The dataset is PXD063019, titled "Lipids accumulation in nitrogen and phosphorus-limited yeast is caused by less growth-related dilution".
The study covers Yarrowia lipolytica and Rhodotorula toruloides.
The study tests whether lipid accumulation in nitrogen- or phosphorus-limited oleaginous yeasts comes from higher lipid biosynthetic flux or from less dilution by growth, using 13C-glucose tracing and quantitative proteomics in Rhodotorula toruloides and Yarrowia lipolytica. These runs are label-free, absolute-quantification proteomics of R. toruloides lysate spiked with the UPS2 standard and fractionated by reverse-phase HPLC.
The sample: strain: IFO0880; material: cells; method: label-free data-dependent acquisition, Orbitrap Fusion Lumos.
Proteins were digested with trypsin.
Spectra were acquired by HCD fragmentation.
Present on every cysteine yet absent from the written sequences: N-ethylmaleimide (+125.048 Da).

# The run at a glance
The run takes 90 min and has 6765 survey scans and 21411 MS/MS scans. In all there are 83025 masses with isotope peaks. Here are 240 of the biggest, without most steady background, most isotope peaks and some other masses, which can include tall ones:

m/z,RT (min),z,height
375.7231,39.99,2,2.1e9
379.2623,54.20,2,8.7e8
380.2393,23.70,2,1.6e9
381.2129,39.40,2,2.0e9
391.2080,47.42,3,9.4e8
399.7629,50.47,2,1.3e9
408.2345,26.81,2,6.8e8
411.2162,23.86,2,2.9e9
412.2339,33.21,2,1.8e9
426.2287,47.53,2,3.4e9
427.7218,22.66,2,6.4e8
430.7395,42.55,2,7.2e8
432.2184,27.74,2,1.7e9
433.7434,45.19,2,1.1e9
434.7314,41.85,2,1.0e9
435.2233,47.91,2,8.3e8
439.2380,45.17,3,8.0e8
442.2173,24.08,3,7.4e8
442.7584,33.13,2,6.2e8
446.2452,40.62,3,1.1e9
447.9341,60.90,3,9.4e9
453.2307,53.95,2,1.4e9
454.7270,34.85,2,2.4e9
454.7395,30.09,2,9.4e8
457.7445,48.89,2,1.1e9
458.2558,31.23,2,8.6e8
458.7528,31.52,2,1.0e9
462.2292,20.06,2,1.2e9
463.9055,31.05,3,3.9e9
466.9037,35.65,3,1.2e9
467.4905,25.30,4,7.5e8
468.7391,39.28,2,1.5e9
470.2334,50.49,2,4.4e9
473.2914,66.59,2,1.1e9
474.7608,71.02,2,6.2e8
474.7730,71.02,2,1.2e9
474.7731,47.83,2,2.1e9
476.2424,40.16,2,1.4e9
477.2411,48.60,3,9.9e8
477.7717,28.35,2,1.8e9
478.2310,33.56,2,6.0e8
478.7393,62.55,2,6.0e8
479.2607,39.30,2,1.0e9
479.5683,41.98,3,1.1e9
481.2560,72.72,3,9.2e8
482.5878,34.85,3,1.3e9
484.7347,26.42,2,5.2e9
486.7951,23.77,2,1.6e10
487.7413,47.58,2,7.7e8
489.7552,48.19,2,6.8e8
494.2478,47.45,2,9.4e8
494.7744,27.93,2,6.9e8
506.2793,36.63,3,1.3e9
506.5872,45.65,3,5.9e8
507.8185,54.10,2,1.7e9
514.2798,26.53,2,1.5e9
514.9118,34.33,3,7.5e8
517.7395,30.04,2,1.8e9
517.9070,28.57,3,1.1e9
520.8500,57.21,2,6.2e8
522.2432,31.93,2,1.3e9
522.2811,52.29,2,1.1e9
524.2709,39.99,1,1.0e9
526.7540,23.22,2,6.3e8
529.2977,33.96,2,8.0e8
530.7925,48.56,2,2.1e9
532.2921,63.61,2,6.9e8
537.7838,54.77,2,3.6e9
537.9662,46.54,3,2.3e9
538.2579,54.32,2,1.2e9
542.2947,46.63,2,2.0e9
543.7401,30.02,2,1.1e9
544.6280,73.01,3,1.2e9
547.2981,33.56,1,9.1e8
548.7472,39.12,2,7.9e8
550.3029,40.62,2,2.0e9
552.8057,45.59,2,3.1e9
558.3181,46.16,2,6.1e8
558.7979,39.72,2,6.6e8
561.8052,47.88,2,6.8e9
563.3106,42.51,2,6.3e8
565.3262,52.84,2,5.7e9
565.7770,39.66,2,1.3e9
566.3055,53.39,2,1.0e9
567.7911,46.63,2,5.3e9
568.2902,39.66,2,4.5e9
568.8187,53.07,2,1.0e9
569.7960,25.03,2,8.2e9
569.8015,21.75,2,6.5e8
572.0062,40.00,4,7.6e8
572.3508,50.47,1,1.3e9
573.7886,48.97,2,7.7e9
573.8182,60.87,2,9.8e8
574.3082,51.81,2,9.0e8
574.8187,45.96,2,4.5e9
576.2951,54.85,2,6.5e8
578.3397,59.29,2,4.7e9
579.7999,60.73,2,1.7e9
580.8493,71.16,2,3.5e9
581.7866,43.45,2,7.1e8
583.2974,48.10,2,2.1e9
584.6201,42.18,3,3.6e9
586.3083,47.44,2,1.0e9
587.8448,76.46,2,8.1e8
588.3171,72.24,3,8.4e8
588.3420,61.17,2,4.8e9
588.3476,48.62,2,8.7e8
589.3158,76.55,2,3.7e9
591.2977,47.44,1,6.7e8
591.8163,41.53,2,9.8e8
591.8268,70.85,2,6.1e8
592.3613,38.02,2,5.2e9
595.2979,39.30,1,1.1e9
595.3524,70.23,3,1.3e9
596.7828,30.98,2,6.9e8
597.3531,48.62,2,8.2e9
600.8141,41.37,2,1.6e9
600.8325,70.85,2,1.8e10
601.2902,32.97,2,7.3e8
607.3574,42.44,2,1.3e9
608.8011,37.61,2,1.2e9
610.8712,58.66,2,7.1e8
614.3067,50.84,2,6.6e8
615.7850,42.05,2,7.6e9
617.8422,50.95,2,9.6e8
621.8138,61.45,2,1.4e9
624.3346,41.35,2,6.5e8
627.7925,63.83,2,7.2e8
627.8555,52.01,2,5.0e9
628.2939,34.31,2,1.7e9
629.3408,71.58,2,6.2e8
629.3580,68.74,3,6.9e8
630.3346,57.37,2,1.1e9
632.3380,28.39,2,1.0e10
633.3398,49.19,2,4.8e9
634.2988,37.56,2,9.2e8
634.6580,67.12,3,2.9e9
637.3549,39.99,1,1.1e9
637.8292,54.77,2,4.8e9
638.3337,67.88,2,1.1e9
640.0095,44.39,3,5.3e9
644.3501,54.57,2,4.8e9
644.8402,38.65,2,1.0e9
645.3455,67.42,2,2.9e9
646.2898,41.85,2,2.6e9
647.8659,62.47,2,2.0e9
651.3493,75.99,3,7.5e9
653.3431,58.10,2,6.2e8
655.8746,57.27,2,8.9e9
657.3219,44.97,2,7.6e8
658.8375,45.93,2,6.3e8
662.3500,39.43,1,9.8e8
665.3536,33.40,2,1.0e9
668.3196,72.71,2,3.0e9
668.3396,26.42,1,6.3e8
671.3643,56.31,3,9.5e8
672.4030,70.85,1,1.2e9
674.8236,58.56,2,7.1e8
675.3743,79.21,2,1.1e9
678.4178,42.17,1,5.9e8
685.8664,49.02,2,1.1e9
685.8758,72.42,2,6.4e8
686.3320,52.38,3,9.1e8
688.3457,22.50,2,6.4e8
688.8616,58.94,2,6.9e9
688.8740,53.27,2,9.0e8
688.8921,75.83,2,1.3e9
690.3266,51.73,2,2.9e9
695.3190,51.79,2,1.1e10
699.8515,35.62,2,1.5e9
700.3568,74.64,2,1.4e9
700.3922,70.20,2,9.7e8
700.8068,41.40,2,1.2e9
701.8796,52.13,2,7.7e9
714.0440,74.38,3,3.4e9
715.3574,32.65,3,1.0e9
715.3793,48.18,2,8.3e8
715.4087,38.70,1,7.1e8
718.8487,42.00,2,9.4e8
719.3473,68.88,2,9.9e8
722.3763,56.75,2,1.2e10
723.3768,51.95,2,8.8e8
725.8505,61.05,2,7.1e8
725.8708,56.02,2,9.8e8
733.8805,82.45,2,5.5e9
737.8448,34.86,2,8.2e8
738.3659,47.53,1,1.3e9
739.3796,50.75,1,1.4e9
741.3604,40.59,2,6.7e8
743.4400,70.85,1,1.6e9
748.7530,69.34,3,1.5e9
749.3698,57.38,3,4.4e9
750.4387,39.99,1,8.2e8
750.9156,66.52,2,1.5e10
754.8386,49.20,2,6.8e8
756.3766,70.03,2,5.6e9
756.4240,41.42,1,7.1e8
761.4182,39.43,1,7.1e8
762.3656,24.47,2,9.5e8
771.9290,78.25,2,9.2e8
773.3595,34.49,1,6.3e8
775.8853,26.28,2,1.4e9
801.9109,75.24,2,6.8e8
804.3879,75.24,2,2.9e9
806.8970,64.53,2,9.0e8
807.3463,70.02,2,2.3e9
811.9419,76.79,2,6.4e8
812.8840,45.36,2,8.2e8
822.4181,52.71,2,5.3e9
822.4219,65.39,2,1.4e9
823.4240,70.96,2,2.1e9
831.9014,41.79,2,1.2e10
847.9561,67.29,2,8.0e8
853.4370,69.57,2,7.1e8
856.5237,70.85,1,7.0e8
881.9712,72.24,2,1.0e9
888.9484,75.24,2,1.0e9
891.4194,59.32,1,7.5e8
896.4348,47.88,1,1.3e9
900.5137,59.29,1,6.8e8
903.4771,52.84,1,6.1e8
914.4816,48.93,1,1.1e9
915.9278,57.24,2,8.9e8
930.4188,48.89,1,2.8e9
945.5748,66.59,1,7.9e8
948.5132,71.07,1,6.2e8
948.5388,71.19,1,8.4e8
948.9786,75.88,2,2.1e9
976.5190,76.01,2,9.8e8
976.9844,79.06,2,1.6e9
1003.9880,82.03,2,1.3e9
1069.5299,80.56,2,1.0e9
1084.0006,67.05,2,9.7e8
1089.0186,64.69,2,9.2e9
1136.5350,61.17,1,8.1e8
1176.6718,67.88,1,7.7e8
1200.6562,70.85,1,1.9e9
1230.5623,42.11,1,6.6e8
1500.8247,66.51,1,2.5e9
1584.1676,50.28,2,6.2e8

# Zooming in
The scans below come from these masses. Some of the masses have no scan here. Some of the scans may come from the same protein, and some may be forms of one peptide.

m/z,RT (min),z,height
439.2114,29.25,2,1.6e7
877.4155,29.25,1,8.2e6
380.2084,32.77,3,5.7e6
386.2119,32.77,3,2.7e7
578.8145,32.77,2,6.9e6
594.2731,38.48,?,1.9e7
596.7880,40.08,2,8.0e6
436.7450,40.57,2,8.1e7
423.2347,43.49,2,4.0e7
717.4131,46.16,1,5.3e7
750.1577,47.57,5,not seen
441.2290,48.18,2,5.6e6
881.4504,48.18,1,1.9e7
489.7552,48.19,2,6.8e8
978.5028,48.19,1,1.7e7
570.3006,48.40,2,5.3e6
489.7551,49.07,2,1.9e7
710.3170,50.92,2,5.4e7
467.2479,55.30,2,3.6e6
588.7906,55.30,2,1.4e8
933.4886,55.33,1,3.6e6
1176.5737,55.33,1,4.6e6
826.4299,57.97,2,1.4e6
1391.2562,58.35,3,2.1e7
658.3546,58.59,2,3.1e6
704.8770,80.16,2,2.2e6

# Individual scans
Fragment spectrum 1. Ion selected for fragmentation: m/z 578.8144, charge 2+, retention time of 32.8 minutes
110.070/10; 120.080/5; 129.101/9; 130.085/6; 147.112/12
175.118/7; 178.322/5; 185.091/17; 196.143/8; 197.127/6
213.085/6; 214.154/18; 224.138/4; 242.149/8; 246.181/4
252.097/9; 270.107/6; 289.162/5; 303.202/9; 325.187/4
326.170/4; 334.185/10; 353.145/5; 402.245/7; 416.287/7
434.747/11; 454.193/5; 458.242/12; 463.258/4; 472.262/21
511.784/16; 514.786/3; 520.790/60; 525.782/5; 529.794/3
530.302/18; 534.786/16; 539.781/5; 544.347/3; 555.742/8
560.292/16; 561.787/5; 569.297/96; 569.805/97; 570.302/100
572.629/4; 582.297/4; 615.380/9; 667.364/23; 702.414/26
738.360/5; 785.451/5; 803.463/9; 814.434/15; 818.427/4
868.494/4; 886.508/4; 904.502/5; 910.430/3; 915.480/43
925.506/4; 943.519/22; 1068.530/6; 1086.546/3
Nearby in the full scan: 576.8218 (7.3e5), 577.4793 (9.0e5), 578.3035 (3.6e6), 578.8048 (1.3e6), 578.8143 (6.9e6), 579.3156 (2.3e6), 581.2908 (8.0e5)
Peak identities:
| m/z | ion |
|---|---|
| 175.118 | y1 +R |
| 289.162 | y2 +N |
| 402.245 | y3 +I |
| 530.302 | y4 +Q |
| 667.364 | y5 +H |
| 334.185 | y5++ |
| 814.434 | y6 +F |
| 915.480 | y7 +T |
| 458.242 | y7++ |
| 514.786 | y8++ +I |
| 242.149 | b2 +QI |
| 224.138 | b2-H2O |
| 325.187 | b3-H2O |
| 326.170 | b3-NH3 |
| 472.262 | b4-H2O |
| 738.360 | b6-NH3 |
| 214.154 | a2 |
| 569.805 | p-H2O++ |
| 570.302 | p-NH3++ |
| 110.070 | H immonium |
| 120.080 | F immonium |
Candidate peptides:
  QITFHQINR (very strong)
From: BY PROTMAP: gi|342320526|gb|EGU12466.1| ATP dependent helicase [Rhodotorula glutinis ATCC 204091] (FGENESH: predicted gene_7.148, A0A0K3CH32)

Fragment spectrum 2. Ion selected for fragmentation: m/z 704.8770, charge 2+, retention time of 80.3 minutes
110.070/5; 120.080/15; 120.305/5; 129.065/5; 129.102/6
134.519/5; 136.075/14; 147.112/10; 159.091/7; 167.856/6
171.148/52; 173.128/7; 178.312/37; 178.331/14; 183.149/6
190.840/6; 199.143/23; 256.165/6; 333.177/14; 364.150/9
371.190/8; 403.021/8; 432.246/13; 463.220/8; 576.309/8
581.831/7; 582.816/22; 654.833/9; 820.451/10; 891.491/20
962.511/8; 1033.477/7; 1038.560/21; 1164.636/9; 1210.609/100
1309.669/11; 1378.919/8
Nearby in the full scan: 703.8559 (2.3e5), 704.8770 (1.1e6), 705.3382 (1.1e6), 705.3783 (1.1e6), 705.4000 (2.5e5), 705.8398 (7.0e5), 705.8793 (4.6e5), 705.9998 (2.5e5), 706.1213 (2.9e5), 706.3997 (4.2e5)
Peak identities:
| m/z | ion |
|---|---|
| 147.112 | y1 +K |
| 333.177 | y3 +AN(deam) |
| 432.246 | y4 +V |
| 820.451 | y7 +QFL |
| 891.491 | y8 +A |
| 1038.560 | y9 +F |
| 1210.609 | y11 +GD |
| 1309.669 | y12 +V |
| 199.143 | b2 +VV |
| 256.165 | b3 +G |
| 371.190 | b4 +D |
| 129.102 | y1-H2O |
| 171.148 | a2 |
| 120.080 | F immonium |
Candidate peptides:
  VVGDFAQFLVAN(deam)K (very strong)
From: Pyruvate carboxylase (FGENESH: predicted gene_9.320, A0A0K3CJJ9)

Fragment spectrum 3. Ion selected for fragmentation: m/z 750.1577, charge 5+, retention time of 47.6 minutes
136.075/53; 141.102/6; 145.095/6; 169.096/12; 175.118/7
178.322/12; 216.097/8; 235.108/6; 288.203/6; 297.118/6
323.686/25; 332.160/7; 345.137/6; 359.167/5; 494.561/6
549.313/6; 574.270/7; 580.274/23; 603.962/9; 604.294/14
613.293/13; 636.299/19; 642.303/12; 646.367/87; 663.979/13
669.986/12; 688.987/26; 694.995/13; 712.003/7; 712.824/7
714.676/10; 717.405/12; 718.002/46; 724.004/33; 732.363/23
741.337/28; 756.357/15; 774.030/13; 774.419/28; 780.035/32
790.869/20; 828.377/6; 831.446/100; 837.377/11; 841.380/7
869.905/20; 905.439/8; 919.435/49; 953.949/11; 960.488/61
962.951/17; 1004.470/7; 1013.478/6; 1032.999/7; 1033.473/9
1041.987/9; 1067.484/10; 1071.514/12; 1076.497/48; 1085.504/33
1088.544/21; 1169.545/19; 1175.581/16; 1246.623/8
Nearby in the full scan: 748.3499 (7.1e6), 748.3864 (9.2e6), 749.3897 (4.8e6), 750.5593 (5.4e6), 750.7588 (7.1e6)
Peak identities:
| m/z | ion |
|---|---|
| 175.118 | y1 +R |
| 288.203 | y2 +L |
| 549.313 | y4 +FN |
| 646.367 | y5 +P |
| 323.686 | y5++ |
| 717.405 | y6 +A |
| 774.419 | y7 +G |
| 831.446 | y8 +G |
| 960.488 | y9 +E |
| 1088.544 | y10 +Q |
| 1175.581 | y11 +S |
| 1246.623 | y12 +A |
| 837.377 | b9 |
| 712.824 | b15++ |
| 741.337 | b16++ +G |
| 494.561 | b16+++ |
| 790.869 | b17++ +V |
| 869.905 | b19++ +TG |
| 919.435 | b20++ +V |
| 613.293 | b20+++ |
| 962.951 | b21++ +S |
| 642.303 | b21+++ |
| 1013.478 | b22++ +T |
| 1041.987 | b23++ +G |
| 694.995 | b23+++ |
| 1085.504 | b24++ +S |
| 724.004 | b24+++ |
| 756.357 | b25+++ +P |
| 1169.545 | b26++ +A |
| 780.035 | b26+++ |
| 1071.514 | y10-NH3 |
| 953.949 | b21-H2O++ |
| 1004.470 | b22-H2O++ |
| 1033.473 | b23-NH3++ |
| 1076.497 | b24-H2O++ |
| 145.095 | a2 |
| 141.102 | int. PA-CO |
| 169.096 | int. PA |
| 216.097 | int. SQ |
| 235.108 | int. AY |
| 332.160 | int. PAY |
| 345.137 | int. SQE |
| 136.075 | Y immonium |
Candidate peptides:
  TAGVNHAAN(deam)GAHGQHGVTGVSTGSPAYASQEGGAPFNLR (strong)
  TAGVN(deam)HAANGAHGQHGVTGVSTGSPAYASQEGGAPFNLR (very weak)
These differ only in where the modification sits.
From: GPR1/FUN34/yaaH family-domain containing protein (AAT19DRAFT_13824, A0A2T0A9X5)

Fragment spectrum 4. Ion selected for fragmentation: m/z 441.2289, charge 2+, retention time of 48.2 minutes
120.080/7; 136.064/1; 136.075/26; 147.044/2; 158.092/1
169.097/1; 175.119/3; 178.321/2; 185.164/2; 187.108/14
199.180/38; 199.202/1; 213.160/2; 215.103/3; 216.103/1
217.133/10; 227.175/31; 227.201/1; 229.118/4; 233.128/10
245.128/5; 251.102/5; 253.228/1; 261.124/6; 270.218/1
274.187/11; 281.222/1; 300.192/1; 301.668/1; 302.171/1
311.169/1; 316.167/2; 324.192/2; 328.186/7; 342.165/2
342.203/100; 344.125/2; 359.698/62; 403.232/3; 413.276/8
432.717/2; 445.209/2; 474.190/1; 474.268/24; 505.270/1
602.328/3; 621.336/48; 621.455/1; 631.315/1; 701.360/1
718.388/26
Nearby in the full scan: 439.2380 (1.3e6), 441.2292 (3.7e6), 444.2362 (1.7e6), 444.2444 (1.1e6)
Peak identities:
| m/z | ion |
|---|---|
| 175.119 | y1 +R |
| 274.187 | y2 +V |
| 403.232 | y3 +E |
| 474.268 | y4 +A |
| 621.336 | y5 +F |
| 311.169 | y5++ |
| 718.388 | y6 +P |
| 359.698 | y6++ |
| 261.124 | b2 +YP |
| 158.092 | y1-NH3 |
| 701.360 | y6-NH3 |
| 233.128 | a2 |
| 432.717 | p-NH3++ |
| 217.133 | int. PF-CO |
| 229.118 | int. EV |
| 245.128 | int. PF |
| 316.167 | int. PFA |
| 445.209 | int. PFAE |
| 120.080 | F immonium |
| 136.075 | Y immonium |
Candidate peptides:
  YPFAEVR (very strong)
From: Pyruvate carboxylase (FGENESH: predicted gene_9.320, A0A0K3CJJ9)

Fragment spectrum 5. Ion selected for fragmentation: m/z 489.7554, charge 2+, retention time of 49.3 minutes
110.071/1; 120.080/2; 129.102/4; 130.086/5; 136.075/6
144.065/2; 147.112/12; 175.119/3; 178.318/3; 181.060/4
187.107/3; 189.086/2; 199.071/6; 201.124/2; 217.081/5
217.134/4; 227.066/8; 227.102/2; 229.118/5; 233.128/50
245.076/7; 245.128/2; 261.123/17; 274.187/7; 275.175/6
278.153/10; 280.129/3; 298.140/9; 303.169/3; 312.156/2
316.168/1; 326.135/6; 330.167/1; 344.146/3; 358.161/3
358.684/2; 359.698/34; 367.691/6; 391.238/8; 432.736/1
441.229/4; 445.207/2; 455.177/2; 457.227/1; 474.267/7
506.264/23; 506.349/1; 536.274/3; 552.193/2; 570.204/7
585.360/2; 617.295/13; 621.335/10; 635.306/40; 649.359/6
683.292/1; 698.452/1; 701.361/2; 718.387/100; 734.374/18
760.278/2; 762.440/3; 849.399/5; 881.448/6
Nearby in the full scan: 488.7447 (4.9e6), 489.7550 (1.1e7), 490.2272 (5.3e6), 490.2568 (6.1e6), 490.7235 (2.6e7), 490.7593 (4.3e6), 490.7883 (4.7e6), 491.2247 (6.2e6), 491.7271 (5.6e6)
Against scan 4, the neutral mass is about 97.05 Da heavier. The peaks in common include scan 4's y1, y2, y4, y5, y6 and y6++.
Peak identities:
| m/z | ion |
|---|---|
| 175.119 | y1 +R |
| 274.187 | y2 +V |
| 474.267 | y4 +AE |
| 621.335 | y5 +F |
| 718.387 | y6 +P |
| 359.698 | y6++ |
| 881.448 | y7 +Y |
| 441.229 | y7++ |
| 261.123 | b2 +PY |
| 701.361 | y6-NH3 |
| 233.128 | a2 |
| 201.124 | int. EV-CO |
| 217.134 | int. PF-CO |
| 229.118 | int. EV |
| 245.128 | int. PF |
| 316.168 | int. PFA |
| 445.207 | int. PFAE |
| 120.080 | F immonium |
| 136.075 | Y immonium |
Candidate peptides:
  PYPFAEVR (very strong)
From: Pyruvate carboxylase (FGENESH: predicted gene_9.320, A0A0K3CJJ9)

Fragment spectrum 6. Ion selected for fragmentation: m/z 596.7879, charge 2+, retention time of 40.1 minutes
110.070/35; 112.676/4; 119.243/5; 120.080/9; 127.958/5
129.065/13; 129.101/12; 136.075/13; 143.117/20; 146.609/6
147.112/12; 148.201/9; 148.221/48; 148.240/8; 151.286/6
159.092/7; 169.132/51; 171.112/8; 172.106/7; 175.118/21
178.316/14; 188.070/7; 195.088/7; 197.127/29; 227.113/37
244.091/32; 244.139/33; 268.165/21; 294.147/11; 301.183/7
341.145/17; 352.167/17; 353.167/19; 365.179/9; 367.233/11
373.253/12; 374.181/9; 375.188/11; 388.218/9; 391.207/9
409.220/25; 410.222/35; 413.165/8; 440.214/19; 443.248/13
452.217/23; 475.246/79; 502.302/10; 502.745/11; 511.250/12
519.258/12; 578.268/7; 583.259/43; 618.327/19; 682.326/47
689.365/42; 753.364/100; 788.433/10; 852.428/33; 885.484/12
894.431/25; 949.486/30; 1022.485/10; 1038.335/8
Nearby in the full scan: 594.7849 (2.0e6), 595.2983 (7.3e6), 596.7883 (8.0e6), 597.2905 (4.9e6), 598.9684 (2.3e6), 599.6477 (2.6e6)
Peak identities:
| m/z | ion |
|---|---|
| 147.112 | y1 +K |
| 294.147 | y2 +M(ox) |
| 365.179 | y3 +A |
| 452.217 | y4 +S |
| 583.259 | y5 +M |
| 682.326 | y6 +V |
| 753.364 | y7 +A |
| 852.428 | y8 +V |
| 949.486 | y9 +P |
| 475.246 | y9++ |
| 129.065 | b2 +AG |
| 244.091 | b3 +D |
| 341.145 | b4 +P |
| 440.214 | b5 +V |
| 511.250 | b6 +A |
| 129.101 | y1-H2O |
| 388.218 | y4-CH4SO |
| 519.258 | y5-CH4SO |
| 618.327 | y6-CH4SO |
| 689.365 | y7-CH4SO |
| 788.433 | y8-CH4SO |
| 885.484 | y9-CH4SO |
| 443.248 | y9-CH4SO++ |
| 268.165 | int. PVA |
| 367.233 | int. PVAV |
Candidate peptides:
  AGDPVAVMSAM(ox)K (very strong)
From: Pyruvate carboxylase (FGENESH: predicted gene_9.320, A0A0K3CJJ9)

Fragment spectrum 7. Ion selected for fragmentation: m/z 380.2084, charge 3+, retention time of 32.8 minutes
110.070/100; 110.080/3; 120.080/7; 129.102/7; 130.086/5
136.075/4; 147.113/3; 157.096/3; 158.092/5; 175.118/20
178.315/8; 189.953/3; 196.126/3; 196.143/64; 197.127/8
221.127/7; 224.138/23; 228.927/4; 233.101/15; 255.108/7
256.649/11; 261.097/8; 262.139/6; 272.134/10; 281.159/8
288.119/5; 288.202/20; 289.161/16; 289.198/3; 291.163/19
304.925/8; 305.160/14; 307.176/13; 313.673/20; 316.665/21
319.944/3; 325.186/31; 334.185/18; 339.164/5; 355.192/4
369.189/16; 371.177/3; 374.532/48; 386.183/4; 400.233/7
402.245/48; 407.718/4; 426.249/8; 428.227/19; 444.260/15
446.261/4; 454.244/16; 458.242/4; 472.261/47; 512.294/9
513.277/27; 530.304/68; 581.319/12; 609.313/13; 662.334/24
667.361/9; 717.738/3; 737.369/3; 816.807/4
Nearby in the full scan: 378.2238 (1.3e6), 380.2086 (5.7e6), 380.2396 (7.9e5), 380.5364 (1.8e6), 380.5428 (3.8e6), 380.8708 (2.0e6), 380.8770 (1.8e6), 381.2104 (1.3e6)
Peak identities:
| m/z | ion |
|---|---|
| 175.118 | y1 +R |
| 289.161 | y2 +N |
| 402.245 | y3 +I |
| 530.304 | y4 +Q |
| 667.361 | y5 +H |
| 334.185 | y5++ |
| 407.718 | y6++ +F |
| 325.186 | b3 +QIT(-h2o) |
| 609.313 | b5 +FH |
| 305.160 | b5++ |
| 737.369 | b6 +Q |
| 369.189 | b6++ |
| 158.092 | y1-NH3 |
| 272.134 | y2-NH3 |
| 512.294 | y4-H2O |
| 513.277 | y4-NH3 |
| 224.138 | b2-H2O |
| 307.176 | b3-H2O |
| 454.244 | b4-H2O |
| 581.319 | a5 |
| 374.532 | p-NH3+++ |
| 197.127 | int. IT(-h2o) |
| 110.070 | H immonium |
| 120.080 | F immonium |
Candidate peptides:
  QIT(-h2o)FHQINR (weak)
From: BY PROTMAP: gi|342320526|gb|EGU12466.1| ATP dependent helicase [Rhodotorula glutinis ATCC 204091] (FGENESH: predicted gene_7.148, A0A0K3CH32), if the peptide is right

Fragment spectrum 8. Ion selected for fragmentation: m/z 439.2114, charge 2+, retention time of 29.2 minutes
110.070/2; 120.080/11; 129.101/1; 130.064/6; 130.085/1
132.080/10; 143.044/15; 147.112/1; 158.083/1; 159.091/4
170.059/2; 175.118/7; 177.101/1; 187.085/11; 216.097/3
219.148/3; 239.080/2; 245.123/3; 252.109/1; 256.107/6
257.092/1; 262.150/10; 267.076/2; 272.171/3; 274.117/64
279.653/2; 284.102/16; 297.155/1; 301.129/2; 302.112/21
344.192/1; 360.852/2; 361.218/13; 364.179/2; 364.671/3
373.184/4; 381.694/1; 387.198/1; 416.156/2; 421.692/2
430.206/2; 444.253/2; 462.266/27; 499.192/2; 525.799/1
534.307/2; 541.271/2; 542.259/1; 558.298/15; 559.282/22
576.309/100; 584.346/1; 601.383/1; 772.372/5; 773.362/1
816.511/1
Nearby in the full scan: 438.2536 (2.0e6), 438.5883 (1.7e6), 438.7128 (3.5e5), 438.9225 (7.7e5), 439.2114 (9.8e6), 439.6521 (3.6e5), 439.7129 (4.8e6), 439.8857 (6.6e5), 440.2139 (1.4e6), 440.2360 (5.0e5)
Peak identities:
| m/z | ion |
|---|---|
| 175.118 | y1 +R |
| 262.150 | y2 +S |
| 361.218 | y3 +V |
| 462.266 | y4 +T |
| 576.309 | y5 +N |
| 381.694 | y6++ +W |
| 302.112 | b2 +DW |
| 416.156 | b3 +N |
| 245.123 | y2-NH3 |
| 344.192 | y3-NH3 |
| 444.253 | y4-H2O |
| 558.298 | y5-H2O |
| 559.282 | y5-NH3 |
| 279.653 | y5-H2O++ |
| 373.184 | y6-NH3++ |
| 284.102 | b2-H2O |
| 499.192 | b4-H2O |
| 274.117 | a2 |
| 430.206 | p-H2O++ |
| 216.097 | int. NT |
| 301.129 | int. WN |
| 159.091 | W immonium |
Candidate peptides:
  DWNTVSR (strong)

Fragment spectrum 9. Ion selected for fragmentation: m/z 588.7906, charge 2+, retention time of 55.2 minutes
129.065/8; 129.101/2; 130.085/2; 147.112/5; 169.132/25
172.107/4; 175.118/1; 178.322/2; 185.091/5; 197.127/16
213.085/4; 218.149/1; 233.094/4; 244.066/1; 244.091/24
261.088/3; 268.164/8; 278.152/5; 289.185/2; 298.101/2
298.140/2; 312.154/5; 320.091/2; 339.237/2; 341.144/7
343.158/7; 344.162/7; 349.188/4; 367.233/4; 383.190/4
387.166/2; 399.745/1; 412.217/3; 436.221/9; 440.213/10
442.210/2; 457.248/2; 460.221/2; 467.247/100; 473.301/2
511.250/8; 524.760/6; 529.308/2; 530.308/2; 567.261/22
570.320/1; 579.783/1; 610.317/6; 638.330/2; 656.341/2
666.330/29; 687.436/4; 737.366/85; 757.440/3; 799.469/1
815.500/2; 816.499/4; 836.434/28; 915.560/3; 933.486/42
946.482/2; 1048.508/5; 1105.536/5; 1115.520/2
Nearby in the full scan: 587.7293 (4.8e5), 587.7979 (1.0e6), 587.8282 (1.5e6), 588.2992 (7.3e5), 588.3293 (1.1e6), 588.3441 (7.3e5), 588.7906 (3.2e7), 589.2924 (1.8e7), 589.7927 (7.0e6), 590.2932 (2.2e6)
Relative to scan 6, this peptide measures about 15.99 Da lighter. Recurring here: scan 6's b2, b3, b4, b5, b6 and y1. Moved by the same mass: that scan's y2 to 278.152, y3 to 349.188, y4 to 436.221, y5 to 567.261, y6 to 666.330.
Peak identities:
| m/z | ion |
|---|---|
| 147.112 | y1 +K |
| 278.152 | y2 +M |
| 349.188 | y3 +A |
| 436.221 | y4 +S |
| 567.261 | y5 +M |
| 666.330 | y6 +V |
| 737.366 | y7 +A |
| 836.434 | y8 +V |
| 933.486 | y9 +P |
| 467.247 | y9++ |
| 1048.508 | y10 +D |
| 524.760 | y10++ |
| 1105.536 | y11 +G |
| 129.065 | b2 +AG |
| 244.091 | b3 +D |
| 341.144 | b4 +P |
| 440.213 | b5 +V |
| 511.250 | b6 +A |
| 610.317 | b7 +V |
| 129.101 | y1-H2O |
| 130.085 | y1-NH3 |
| 412.217 | a5 |
| 579.783 | p-H2O++ |
| 169.132 | int. PV-CO |
| 185.091 | int. DP-CO |
| 197.127 | int. PV |
| 213.085 | int. DP |
| 268.164 | int. PVA |
| 312.154 | int. DPV |
| 367.233 | int. PVAV |
| 383.190 | int. DPVA |
Candidate peptides:
  AGDPVAVMSAMK (very strong)
From: Pyruvate carboxylase (FGENESH: predicted gene_9.320, A0A0K3CJJ9)

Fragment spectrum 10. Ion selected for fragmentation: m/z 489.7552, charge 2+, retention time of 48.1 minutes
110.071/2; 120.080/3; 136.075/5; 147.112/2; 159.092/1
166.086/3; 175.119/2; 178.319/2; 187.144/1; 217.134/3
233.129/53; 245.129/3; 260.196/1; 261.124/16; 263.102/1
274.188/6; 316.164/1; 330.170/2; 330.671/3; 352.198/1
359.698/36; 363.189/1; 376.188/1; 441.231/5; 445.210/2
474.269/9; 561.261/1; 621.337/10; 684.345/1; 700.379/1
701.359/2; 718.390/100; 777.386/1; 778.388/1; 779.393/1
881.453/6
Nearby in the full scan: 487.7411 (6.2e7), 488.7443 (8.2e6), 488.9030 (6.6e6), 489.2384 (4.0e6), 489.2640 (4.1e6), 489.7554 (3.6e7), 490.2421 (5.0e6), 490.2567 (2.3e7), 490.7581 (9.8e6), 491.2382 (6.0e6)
Same precursor as scan 5. Shared peaks include that scan's y1, y2, y4, y5, y6, y6++, y7 and y7++.
Peak identities:
| m/z | ion |
|---|---|
| 175.119 | y1 +R |
| 274.188 | y2 +V |
| 474.269 | y4 +AE |
| 621.337 | y5 +F |
| 718.390 | y6 +P |
| 359.698 | y6++ |
| 881.453 | y7 +Y |
| 441.231 | y7++ |
| 261.124 | b2 +PY |
| 700.379 | y6-H2O |
| 701.359 | y6-NH3 |
| 233.129 | a2 |
| 217.134 | int. PF-CO |
| 245.129 | int. PF |
| 316.164 | int. PFA |
| 445.210 | int. PFAE |
| 120.080 | F immonium |
| 136.075 | Y immonium |
Candidate peptides:
  PYPFAEVR (very strong)
From: Pyruvate carboxylase (FGENESH: predicted gene_9.320, A0A0K3CJJ9)

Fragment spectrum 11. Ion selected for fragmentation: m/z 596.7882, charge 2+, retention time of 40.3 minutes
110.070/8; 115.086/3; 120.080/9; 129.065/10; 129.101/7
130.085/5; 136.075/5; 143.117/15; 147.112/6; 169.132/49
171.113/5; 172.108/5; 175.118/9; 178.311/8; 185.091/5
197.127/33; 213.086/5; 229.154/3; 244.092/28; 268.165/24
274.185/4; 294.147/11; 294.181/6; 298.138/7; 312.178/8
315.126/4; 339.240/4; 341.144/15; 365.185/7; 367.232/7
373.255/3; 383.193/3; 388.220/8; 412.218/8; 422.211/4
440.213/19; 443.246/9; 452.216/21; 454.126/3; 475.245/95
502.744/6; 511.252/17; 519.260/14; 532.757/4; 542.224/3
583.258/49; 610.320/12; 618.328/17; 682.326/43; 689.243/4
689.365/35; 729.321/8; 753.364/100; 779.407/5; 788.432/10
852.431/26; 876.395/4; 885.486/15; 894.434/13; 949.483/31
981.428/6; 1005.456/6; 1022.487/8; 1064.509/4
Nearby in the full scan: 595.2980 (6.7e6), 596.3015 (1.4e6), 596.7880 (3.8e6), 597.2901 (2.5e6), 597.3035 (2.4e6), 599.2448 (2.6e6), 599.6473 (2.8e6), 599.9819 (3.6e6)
The same precursor as scan 6 and at about the same time. Shared peaks include scan 6's y3, y4, y5, y6, y7, y8, y9 and y9++.
Peak identities:
| m/z | ion |
|---|---|
| 147.112 | y1 +K |
| 294.147 | y2 +M(ox) |
| 365.185 | y3 +A |
| 452.216 | y4 +S |
| 583.258 | y5 +M |
| 682.326 | y6 +V |
| 753.364 | y7 +A |
| 852.431 | y8 +V |
| 949.483 | y9 +P |
| 475.245 | y9++ |
| 1064.509 | y10 +D |
| 532.757 | y10++ |
| 129.065 | b2 +AG |
| 244.092 | b3 +D |
| 341.144 | b4 +P |
| 440.213 | b5 +V |
| 511.252 | b6 +A |
| 610.320 | b7 +V |
| 129.101 | y1-H2O |
| 130.085 | y1-NH3 |
| 388.220 | y4-CH4SO |
| 519.260 | y5-CH4SO |
| 618.328 | y6-CH4SO |
| 689.365 | y7-CH4SO |
| 788.432 | y8-CH4SO |
| 885.486 | y9-CH4SO |
| 443.246 | y9-CH4SO++ |
| 412.218 | a5 |
| 143.117 | int. VA-CO |
| 169.132 | int. PV-CO |
| 171.113 | int. VA |
| 185.091 | int. DP-CO |
| 197.127 | int. PV |
| 213.086 | int. DP |
| 268.165 | int. PVA |
| 367.232 | int. PVAV |
| 383.193 | int. DPVA |
Candidate peptides:
  AGDPVAVMSAM(ox)K (very strong)
From: Pyruvate carboxylase (FGENESH: predicted gene_9.320, A0A0K3CJJ9)

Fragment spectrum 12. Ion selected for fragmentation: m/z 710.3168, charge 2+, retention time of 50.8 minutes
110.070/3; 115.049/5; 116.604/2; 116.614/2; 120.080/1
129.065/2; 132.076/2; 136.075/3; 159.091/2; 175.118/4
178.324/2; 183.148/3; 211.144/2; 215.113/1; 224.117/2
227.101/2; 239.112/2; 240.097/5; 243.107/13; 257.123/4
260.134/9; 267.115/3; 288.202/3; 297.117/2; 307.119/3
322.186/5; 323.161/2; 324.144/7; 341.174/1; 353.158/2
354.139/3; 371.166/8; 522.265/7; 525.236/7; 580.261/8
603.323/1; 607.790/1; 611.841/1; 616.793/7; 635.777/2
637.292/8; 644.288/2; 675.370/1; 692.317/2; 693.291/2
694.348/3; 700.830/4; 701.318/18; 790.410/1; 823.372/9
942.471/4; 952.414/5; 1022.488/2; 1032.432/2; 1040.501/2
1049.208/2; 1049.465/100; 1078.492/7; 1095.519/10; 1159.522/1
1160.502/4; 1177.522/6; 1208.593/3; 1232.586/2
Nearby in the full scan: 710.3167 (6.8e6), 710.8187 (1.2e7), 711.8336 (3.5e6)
Peak identities:
| m/z | ion |
|---|---|
| 175.118 | y1 +R |
| 322.186 | y2 +F |
| 522.265 | y4 +AE |
| 637.292 | y5 +D |
| 823.372 | y6 +W |
| 952.414 | y7 +E |
| 1049.465 | y8 +P |
| 525.236 | y8++ |
| 1177.522 | y9 +Q |
| 115.049 | b2 +GG |
| 243.107 | b3 +Q |
| 371.166 | b4 +Q |
| 1032.432 | y8-NH3 |
| 1159.522 | y9-H2O |
| 1160.502 | y9-NH3 |
| 580.261 | y9-H2O++ |
| 644.288 | y10-H2O++ |
| 353.158 | b4-H2O |
| 354.139 | b4-NH3 |
| 215.113 | a3 |
| 227.101 | int. PE |
| 257.123 | int. QQ |
| 120.080 | F immonium |
| 159.091 | W immonium |
Candidate peptides:
  GGQQPEWDAEFR (very strong)
From: C2 domain-containing protein (AAT19DRAFT_9158, A0A2T0AJF6)

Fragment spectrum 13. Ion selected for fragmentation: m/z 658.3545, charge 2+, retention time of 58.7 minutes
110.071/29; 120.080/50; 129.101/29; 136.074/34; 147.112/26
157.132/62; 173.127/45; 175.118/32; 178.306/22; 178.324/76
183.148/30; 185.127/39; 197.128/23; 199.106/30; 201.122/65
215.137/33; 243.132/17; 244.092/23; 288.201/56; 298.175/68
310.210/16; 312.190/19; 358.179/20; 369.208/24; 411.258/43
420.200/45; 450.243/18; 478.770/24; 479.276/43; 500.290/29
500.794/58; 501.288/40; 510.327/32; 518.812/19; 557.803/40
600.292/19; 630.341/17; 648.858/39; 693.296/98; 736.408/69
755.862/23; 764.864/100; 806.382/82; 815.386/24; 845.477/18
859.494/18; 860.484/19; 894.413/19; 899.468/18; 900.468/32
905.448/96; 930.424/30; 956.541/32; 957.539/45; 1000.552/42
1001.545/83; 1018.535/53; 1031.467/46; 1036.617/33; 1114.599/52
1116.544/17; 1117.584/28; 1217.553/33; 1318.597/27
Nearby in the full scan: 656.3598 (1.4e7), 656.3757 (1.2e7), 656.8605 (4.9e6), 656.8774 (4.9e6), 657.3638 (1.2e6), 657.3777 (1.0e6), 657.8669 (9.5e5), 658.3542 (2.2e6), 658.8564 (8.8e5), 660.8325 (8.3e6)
Peak identities:
| m/z | ion |
|---|---|
| 175.118 | y1 +R |
| 420.200 | y3 +NM |
| 693.296 | y6 +GTN(deam) |
| 806.382 | y7 +I |
| 905.448 | y8 +V |
| 1018.535 | y9 +I |
| 199.106 | b2 +TP |
| 298.175 | b3 +V |
| 411.258 | b4 +I |
| 510.327 | b5 +V |
| 310.210 | int. PVI |
Candidate peptides:
  TPVIVIGTN(deam)NMR (strong)
From: Uncharacterized protein (FGENESH: predicted gene_2.503, A0A0K3C9B2)

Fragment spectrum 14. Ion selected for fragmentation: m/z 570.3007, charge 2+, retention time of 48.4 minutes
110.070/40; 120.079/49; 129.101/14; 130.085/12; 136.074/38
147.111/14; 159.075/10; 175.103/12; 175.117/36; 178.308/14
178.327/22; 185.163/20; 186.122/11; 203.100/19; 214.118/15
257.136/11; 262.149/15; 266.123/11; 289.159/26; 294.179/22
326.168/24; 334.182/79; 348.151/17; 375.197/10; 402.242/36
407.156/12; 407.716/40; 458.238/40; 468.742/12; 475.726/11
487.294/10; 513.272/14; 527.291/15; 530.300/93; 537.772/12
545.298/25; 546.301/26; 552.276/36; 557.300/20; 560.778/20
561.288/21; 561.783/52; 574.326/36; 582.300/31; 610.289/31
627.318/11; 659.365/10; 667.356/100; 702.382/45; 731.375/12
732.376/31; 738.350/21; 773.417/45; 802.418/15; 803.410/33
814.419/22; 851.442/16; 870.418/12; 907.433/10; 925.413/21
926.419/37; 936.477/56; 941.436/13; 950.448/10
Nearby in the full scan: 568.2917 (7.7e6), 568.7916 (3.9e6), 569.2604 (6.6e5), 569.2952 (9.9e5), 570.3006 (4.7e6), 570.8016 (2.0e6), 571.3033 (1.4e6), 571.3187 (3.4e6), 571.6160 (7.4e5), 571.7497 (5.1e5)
Relative to scan 1, this peptide measures about 17.03 Da lighter. Shared peaks include that scan's y1, y2, y3, y4, y5, y5++, y6 and y7++.
Peak identities:
| m/z | ion |
|---|---|
| 175.117 | y1 +R |
| 289.159 | y2 +N |
| 402.242 | y3 +I |
| 530.300 | y4 +Q |
| 667.356 | y5 +H |
| 334.182 | y5++ |
| 814.419 | y6 +F |
| 407.716 | y6++ |
| 458.238 | y7++ +T |
| 326.168 | b3 +(pyro)-QIT |
| 610.289 | b5 +FH |
| 738.350 | b6 +Q |
| 513.272 | y4-NH3 |
| 582.300 | a5 |
| 561.288 | p-H2O++ |
| 561.783 | p-NH3++ |
| 266.123 | int. HQ |
| 110.070 | H immonium |
| 120.079 | F immonium |
Candidate peptides:
  (pyro)-QITFHQINR (very strong)
From: BY PROTMAP: gi|342320526|gb|EGU12466.1| ATP dependent helicase [Rhodotorula glutinis ATCC 204091] (FGENESH: predicted gene_7.148, A0A0K3CH32)

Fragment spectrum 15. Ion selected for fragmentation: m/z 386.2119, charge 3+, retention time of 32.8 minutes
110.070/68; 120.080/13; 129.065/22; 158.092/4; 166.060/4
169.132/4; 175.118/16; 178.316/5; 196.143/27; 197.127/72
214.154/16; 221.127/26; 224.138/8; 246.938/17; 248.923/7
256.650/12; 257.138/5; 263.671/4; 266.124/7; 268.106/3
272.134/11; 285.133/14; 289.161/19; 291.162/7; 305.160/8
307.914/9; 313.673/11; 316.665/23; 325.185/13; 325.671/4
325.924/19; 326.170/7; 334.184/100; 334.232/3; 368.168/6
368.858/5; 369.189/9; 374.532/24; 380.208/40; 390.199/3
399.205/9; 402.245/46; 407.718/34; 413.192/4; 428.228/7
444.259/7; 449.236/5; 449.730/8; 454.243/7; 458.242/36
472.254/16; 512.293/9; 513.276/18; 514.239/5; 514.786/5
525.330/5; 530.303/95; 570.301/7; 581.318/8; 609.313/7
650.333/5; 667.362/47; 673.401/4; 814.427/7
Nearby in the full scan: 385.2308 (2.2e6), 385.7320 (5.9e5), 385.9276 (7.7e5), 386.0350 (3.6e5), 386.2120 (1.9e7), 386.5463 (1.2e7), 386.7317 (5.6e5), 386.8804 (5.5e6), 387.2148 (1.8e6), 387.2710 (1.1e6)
The same neutral mass as scan 1, at another charge and at about the same time. The peaks in common include scan 1's y2, y3, y4, y5, y5++, y6, y7++ and y8++.
Peak identities:
| m/z | ion |
|---|---|
| 175.118 | y1 +R |
| 289.161 | y2 +N |
| 402.245 | y3 +I |
| 530.303 | y4 +Q |
| 667.362 | y5 +H |
| 334.184 | y5++ |
| 814.427 | y6 +F |
| 407.718 | y6++ |
| 458.242 | y7++ +T |
| 514.786 | y8++ +I |
| 158.092 | y1-NH3 |
| 272.134 | y2-NH3 |
| 512.293 | y4-H2O |
| 513.276 | y4-NH3 |
| 650.333 | y5-NH3 |
| 325.671 | y5-NH3++ |
| 399.205 | y6-NH3++ |
| 449.236 | y7-H2O++ |
| 449.730 | y7-NH3++ |
| 224.138 | b2-H2O |
| 325.185 | b3-H2O |
| 326.170 | b3-NH3 |
| 472.254 | b4-H2O |
| 609.313 | b5-H2O |
| 305.160 | b5-H2O++ |
| 369.189 | b6-H2O++ |
| 214.154 | a2 |
| 380.208 | p-H2O+++ |
| 257.138 | int. FH-CO |
| 266.124 | int. HQ |
| 285.133 | int. FH |
| 413.192 | int. FHQ |
| 514.239 | int. TFHQ |
| 110.070 | H immonium |
| 120.080 | F immonium |
Candidate peptides:
  QITFHQINR (very strong)
From: BY PROTMAP: gi|342320526|gb|EGU12466.1| ATP dependent helicase [Rhodotorula glutinis ATCC 204091] (FGENESH: predicted gene_7.148, A0A0K3CH32)

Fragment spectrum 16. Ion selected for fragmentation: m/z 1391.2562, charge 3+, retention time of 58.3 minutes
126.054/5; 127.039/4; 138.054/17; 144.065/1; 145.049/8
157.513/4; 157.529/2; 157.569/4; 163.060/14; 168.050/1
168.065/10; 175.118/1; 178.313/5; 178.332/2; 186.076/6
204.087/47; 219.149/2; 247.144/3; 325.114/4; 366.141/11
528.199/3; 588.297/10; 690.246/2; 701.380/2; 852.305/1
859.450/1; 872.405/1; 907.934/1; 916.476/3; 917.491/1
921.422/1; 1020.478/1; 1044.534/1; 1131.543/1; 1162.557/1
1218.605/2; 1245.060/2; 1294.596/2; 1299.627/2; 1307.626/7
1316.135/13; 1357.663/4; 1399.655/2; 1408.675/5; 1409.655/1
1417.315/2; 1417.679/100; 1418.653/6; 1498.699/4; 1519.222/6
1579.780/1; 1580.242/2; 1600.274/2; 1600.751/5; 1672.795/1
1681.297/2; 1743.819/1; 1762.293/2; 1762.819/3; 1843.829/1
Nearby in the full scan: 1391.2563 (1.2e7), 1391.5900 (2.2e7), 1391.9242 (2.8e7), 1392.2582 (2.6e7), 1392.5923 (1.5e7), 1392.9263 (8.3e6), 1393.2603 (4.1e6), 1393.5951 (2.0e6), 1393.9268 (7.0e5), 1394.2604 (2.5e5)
Peak identities:
| m/z | ion |
|---|---|
| 175.118 | y1 +R |
| 588.297 | y5 |
| 701.380 | y6 +L |
| 859.450 | y8 +GT |
| 916.476 | y9 +G |
| 1044.534 | y11 +GA |
| 1218.605 | y13 +SS |
| 247.144 | b2 +VF |
| 1020.478 | b9 |
| 1162.557 | b11 +AA |
| 1299.627 | b12 +H |
| 219.149 | a2 |
| 138.054 | HexNAc fragment oxonium |
| 144.065 | HexNAc fragment oxonium |
| 168.065 | HexNAc-2H2O oxonium |
| 186.076 | HexNAc-H2O oxonium |
| 204.087 | HexNAc oxonium |
| 366.141 | HexHexNAc oxonium |
| 528.199 | Hex2HexNAc oxonium |
| 1316.135 | Y0++ |
| 1417.679 | Y1++ |
| 1519.222 | Y2++ |
| 1762.293 | Y5++ |
Candidate peptides:
  VFVEAMDEVAAHN(HexNAc2Hex7)SSGAGGTLPANMR (strong)
From: Uncharacterized protein (FGENESH: predicted gene_2.503, A0A0K3C9B2)

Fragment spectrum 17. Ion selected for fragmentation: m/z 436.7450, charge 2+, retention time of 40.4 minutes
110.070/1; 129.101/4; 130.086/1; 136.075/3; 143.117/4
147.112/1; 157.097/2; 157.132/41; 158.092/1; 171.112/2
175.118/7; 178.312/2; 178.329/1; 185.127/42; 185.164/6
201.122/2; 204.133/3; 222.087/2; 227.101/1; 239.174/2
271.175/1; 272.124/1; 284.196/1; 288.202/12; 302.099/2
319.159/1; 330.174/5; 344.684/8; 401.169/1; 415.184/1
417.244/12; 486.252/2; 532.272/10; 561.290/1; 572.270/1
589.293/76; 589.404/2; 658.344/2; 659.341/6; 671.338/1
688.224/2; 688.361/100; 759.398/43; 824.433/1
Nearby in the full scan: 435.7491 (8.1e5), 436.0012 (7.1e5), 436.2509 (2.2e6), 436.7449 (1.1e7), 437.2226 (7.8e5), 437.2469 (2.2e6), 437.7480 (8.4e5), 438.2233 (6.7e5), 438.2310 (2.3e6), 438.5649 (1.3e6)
Peak identities:
| m/z | ion |
|---|---|
| 175.118 | y1 +R |
| 288.202 | y2 +L |
| 417.244 | y3 +E |
| 532.272 | y4 +D |
| 589.293 | y5 +G |
| 688.361 | y6 +V |
| 344.684 | y6++ |
| 759.398 | y7 +A |
| 185.127 | b2 +LA |
| 284.196 | b3 +V |
| 158.092 | y1-NH3 |
| 271.175 | y2-NH3 |
| 572.270 | y5-NH3 |
| 671.338 | y6-NH3 |
| 157.132 | a2 |
| 129.101 | int. VG-CO |
| 143.117 | int. AV-CO |
| 157.097 | int. VG |
| 171.112 | int. AV |
| 272.124 | int. VGD |
| 302.099 | int. GDE |
| 415.184 | int. GDEL |
Candidate peptides:
  LAVGDELR (very strong)
From: BY PROTMAP: gi|342320526|gb|EGU12466.1| ATP dependent helicase [Rhodotorula glutinis ATCC 204091] (FGENESH: predicted gene_7.148, A0A0K3CH32)

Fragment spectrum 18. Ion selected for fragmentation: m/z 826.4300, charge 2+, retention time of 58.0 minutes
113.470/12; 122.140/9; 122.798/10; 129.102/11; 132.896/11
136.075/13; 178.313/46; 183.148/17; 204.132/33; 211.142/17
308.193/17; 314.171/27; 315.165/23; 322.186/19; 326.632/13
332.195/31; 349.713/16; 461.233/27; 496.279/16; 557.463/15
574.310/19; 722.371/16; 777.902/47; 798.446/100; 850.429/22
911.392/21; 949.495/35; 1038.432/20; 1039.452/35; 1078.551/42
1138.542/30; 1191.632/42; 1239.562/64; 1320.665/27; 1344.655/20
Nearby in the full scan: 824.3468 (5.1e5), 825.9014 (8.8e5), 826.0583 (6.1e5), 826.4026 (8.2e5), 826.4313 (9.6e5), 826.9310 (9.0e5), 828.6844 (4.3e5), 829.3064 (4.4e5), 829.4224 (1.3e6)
Peak identities:
| m/z | ion |
|---|---|
| 204.132 | y2 +GK |
| 332.195 | y3 +Q |
| 461.233 | y4 +E |
| 574.310 | y5 +I |
| 1344.655 | y12 |
| 777.902 | y14++ +PI |
| 308.193 | b3 +PPI |
| 722.371 | b7 |
| 850.429 | b8 +Q |
| 949.495 | b9 +V |
| 1078.551 | b10 +E |
| 1191.632 | b11 +I |
| 1320.665 | b12 +E |
| 129.102 | y1-H2O |
| 315.165 | y3-NH3 |
| 183.148 | int. PI-CO |
| 211.142 | int. PI |
Candidate peptides:
  PPIGEEVQVEIEQGK (very strong)
From: Pyruvate carboxylase (FGENESH: predicted gene_9.320, A0A0K3CJJ9)

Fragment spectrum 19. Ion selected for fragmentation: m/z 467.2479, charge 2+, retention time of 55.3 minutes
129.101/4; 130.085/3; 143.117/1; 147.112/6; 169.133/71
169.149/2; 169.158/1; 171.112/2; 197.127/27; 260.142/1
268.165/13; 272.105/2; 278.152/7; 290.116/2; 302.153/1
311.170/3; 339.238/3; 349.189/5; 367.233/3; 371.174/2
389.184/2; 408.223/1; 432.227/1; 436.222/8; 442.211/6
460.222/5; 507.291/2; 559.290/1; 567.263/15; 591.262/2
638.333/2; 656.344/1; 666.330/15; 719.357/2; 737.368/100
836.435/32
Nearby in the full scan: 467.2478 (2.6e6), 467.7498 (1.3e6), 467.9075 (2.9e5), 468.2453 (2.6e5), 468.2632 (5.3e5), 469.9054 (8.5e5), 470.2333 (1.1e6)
Compared with scan 9, the neutral mass is about 243.09 Da lighter. The two peak together, so the shorter may have broken off the longer in the ion source. Shared peaks include scan 9's y1, y2, y3, y4, y5, y6, y7 and y8. Moved by the same mass: scan 9's b5 to 197.127 (b2 here), b6 to 268.165 (b3 here), b7 to 367.233 (b4 here).
Peak identities:
| m/z | ion |
|---|---|
| 147.112 | y1 +K |
| 278.152 | y2 +M |
| 349.189 | y3 +A |
| 436.222 | y4 +S |
| 567.263 | y5 +M |
| 666.330 | y6 +V |
| 737.368 | y7 +A |
| 836.435 | y8 +V |
| 197.127 | b2 +PV |
| 268.165 | b3 +A |
| 367.233 | b4 +V |
| 656.344 | b7 +MSA |
| 129.101 | y1-H2O |
| 130.085 | y1-NH3 |
| 260.142 | y2-H2O |
| 719.357 | y7-H2O |
| 638.333 | b7-H2O |
| 169.133 | a2 |
| 339.238 | a4 |
| 143.117 | int. VA-CO |
| 171.112 | int. VA |
| 272.105 | int. MSA-H2O |
| 290.116 | int. MSA |
| 302.153 | int. AVM |
| 389.184 | int. AVMS |
Candidate peptides:
  PVAVMSAMK (very strong)
From: Pyruvate carboxylase (FGENESH: predicted gene_9.320, A0A0K3CJJ9)

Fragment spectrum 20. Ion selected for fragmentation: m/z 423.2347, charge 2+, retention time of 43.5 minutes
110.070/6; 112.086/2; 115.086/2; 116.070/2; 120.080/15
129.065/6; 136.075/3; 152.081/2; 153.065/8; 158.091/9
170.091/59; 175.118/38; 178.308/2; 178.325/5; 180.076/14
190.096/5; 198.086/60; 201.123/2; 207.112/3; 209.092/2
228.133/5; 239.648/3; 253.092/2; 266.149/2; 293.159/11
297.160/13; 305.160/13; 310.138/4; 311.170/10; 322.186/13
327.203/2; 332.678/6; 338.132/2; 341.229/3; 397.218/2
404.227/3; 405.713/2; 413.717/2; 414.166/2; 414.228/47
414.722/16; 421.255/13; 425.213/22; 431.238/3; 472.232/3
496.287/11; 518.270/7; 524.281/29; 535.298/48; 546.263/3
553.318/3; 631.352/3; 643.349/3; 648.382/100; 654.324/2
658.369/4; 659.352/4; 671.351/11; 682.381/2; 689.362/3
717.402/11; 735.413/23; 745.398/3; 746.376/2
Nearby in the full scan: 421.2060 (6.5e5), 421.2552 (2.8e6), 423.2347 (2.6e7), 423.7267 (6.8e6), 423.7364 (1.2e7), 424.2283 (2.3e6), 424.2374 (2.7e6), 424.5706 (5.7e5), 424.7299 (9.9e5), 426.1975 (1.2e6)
Peak identities:
| m/z | ion |
|---|---|
| 175.118 | y1 +R |
| 322.186 | y2 +F |
| 421.255 | y3 +V |
| 535.298 | y4 +N |
| 648.382 | y5 +L |
| 717.402 | y6 +S(-h2o) |
| 198.086 | b2 +QS(-h2o) |
| 311.170 | b3 +L |
| 425.213 | b4 +N |
| 524.281 | b5 +V |
| 671.351 | b6 +F |
| 158.091 | y1-NH3 |
| 305.160 | y2-NH3 |
| 404.227 | y3-NH3 |
| 518.270 | y4-NH3 |
| 631.352 | y5-NH3 |
| 180.076 | b2-H2O |
| 293.159 | b3-H2O |
| 654.324 | b6-NH3 |
| 170.091 | a2 |
| 397.218 | a4 |
| 496.287 | a5 |
| 414.228 | p-H2O++ |
| 414.722 | p-NH3++ |
| 228.133 | int. LN |
| 327.203 | int. LNV |
| 112.086 | R-NH3 immonium |
| 120.080 | F immonium |
Candidate peptides:
  QS(-h2o)LNVFR (strong)
From: Tryptophan synthase (FGENESH: predicted gene_1.799, A0A0K3C7V9)

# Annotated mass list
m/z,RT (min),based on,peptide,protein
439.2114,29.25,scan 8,DWNTVSR,-
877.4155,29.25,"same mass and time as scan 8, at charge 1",DWNTVSR,-
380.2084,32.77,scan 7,QIT(-h2o)FHQINR (only a guess),"BY PROTMAP: gi|342320526|gb|EGU12466.1| ATP dependent helicase [Rhodotorula glutinis ATCC 204091] (A0A0K3CH32), if the peptide is right"
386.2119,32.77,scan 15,QITFHQINR,BY PROTMAP: gi|342320526|gb|EGU12466.1| ATP dependent helicase [Rhodotorula glutinis ATCC 204091] (A0A0K3CH32)
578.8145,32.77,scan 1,QITFHQINR,BY PROTMAP: gi|342320526|gb|EGU12466.1| ATP dependent helicase [Rhodotorula glutinis ATCC 204091] (A0A0K3CH32)
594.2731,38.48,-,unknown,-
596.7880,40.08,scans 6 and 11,AGDPVAVMSAM(ox)K,Pyruvate carboxylase (A0A0K3CJJ9)
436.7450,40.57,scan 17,LAVGDELR,BY PROTMAP: gi|342320526|gb|EGU12466.1| ATP dependent helicase [Rhodotorula glutinis ATCC 204091] (A0A0K3CH32)
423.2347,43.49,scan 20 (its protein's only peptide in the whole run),QS(-h2o)LNVFR,Tryptophan synthase (A0A0K3C7V9) (rests on one peptide)
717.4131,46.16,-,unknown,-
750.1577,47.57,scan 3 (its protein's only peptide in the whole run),TAGVNHAAN(deam)GAHGQHGVTGVSTGSPAYASQEGGAPFNLR (site uncertain),GPR1/FUN34/yaaH family-domain containing protein (A0A2T0A9X5) (rests on one peptide)
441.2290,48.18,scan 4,YPFAEVR,Pyruvate carboxylase (A0A0K3CJJ9)
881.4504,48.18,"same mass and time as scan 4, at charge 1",YPFAEVR,Pyruvate carboxylase (A0A0K3CJJ9)
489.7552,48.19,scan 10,PYPFAEVR,Pyruvate carboxylase (A0A0K3CJJ9)
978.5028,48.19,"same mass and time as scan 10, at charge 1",PYPFAEVR,Pyruvate carboxylase (A0A0K3CJJ9)
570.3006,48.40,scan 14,(pyro)-QITFHQINR,BY PROTMAP: gi|342320526|gb|EGU12466.1| ATP dependent helicase [Rhodotorula glutinis ATCC 204091] (A0A0K3CH32)
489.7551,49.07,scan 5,PYPFAEVR,Pyruvate carboxylase (A0A0K3CJJ9)
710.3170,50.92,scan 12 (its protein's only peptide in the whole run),GGQQPEWDAEFR,C2 domain-containing protein (A0A2T0AJF6) (rests on one peptide)
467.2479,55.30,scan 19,PVAVMSAMK,Pyruvate carboxylase (A0A0K3CJJ9)
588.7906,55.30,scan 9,AGDPVAVMSAMK,Pyruvate carboxylase (A0A0K3CJJ9)
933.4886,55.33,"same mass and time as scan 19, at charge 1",PVAVMSAMK,Pyruvate carboxylase (A0A0K3CJJ9)
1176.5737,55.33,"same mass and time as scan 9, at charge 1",AGDPVAVMSAMK,Pyruvate carboxylase (A0A0K3CJJ9)
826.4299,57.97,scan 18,PPIGEEVQVEIEQGK,Pyruvate carboxylase (A0A0K3CJJ9)
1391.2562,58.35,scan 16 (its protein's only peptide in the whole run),VFVEAMDEVAAHN(HexNAc2Hex7)SSGAGGTLPANMR,Uncharacterized protein (A0A0K3C9B2) (rests on one peptide)
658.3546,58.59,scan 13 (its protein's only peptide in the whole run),TPVIVIGTN(deam)NMR,Uncharacterized protein (A0A0K3C9B2) (rests on one peptide)
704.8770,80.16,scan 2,VVGDFAQFLVAN(deam)K,Pyruvate carboxylase (A0A0K3CJJ9)

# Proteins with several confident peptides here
- Scans 1, 14, 15 and 17: 2 peptides of BY PROTMAP: gi|342320526|gb|EGU12466.1| ATP dependent helicase [Rhodotorula glutinis ATCC 204091] (FGENESH: predicted gene_7.148, A0A0K3CH32). These scans cover residues 247-255 and 348-355 of its 1086 residues. Scan 7 may belong here too.
- Scans 2, 4, 5, 6, 9, 10, 11, 18 and 19: 6 peptides of Pyruvate carboxylase (FGENESH: predicted gene_9.320, A0A0K3CJJ9). These scans cover residues 923-935, 994-1001, 1052-1066 and 1143-1154 of its 1190 residues.
- Scans 13 and 16: 2 peptides of Uncharacterized protein (FGENESH: predicted gene_2.503, A0A0K3C9B2). These scans cover residues 111-136 and 157-168 of its 305 residues.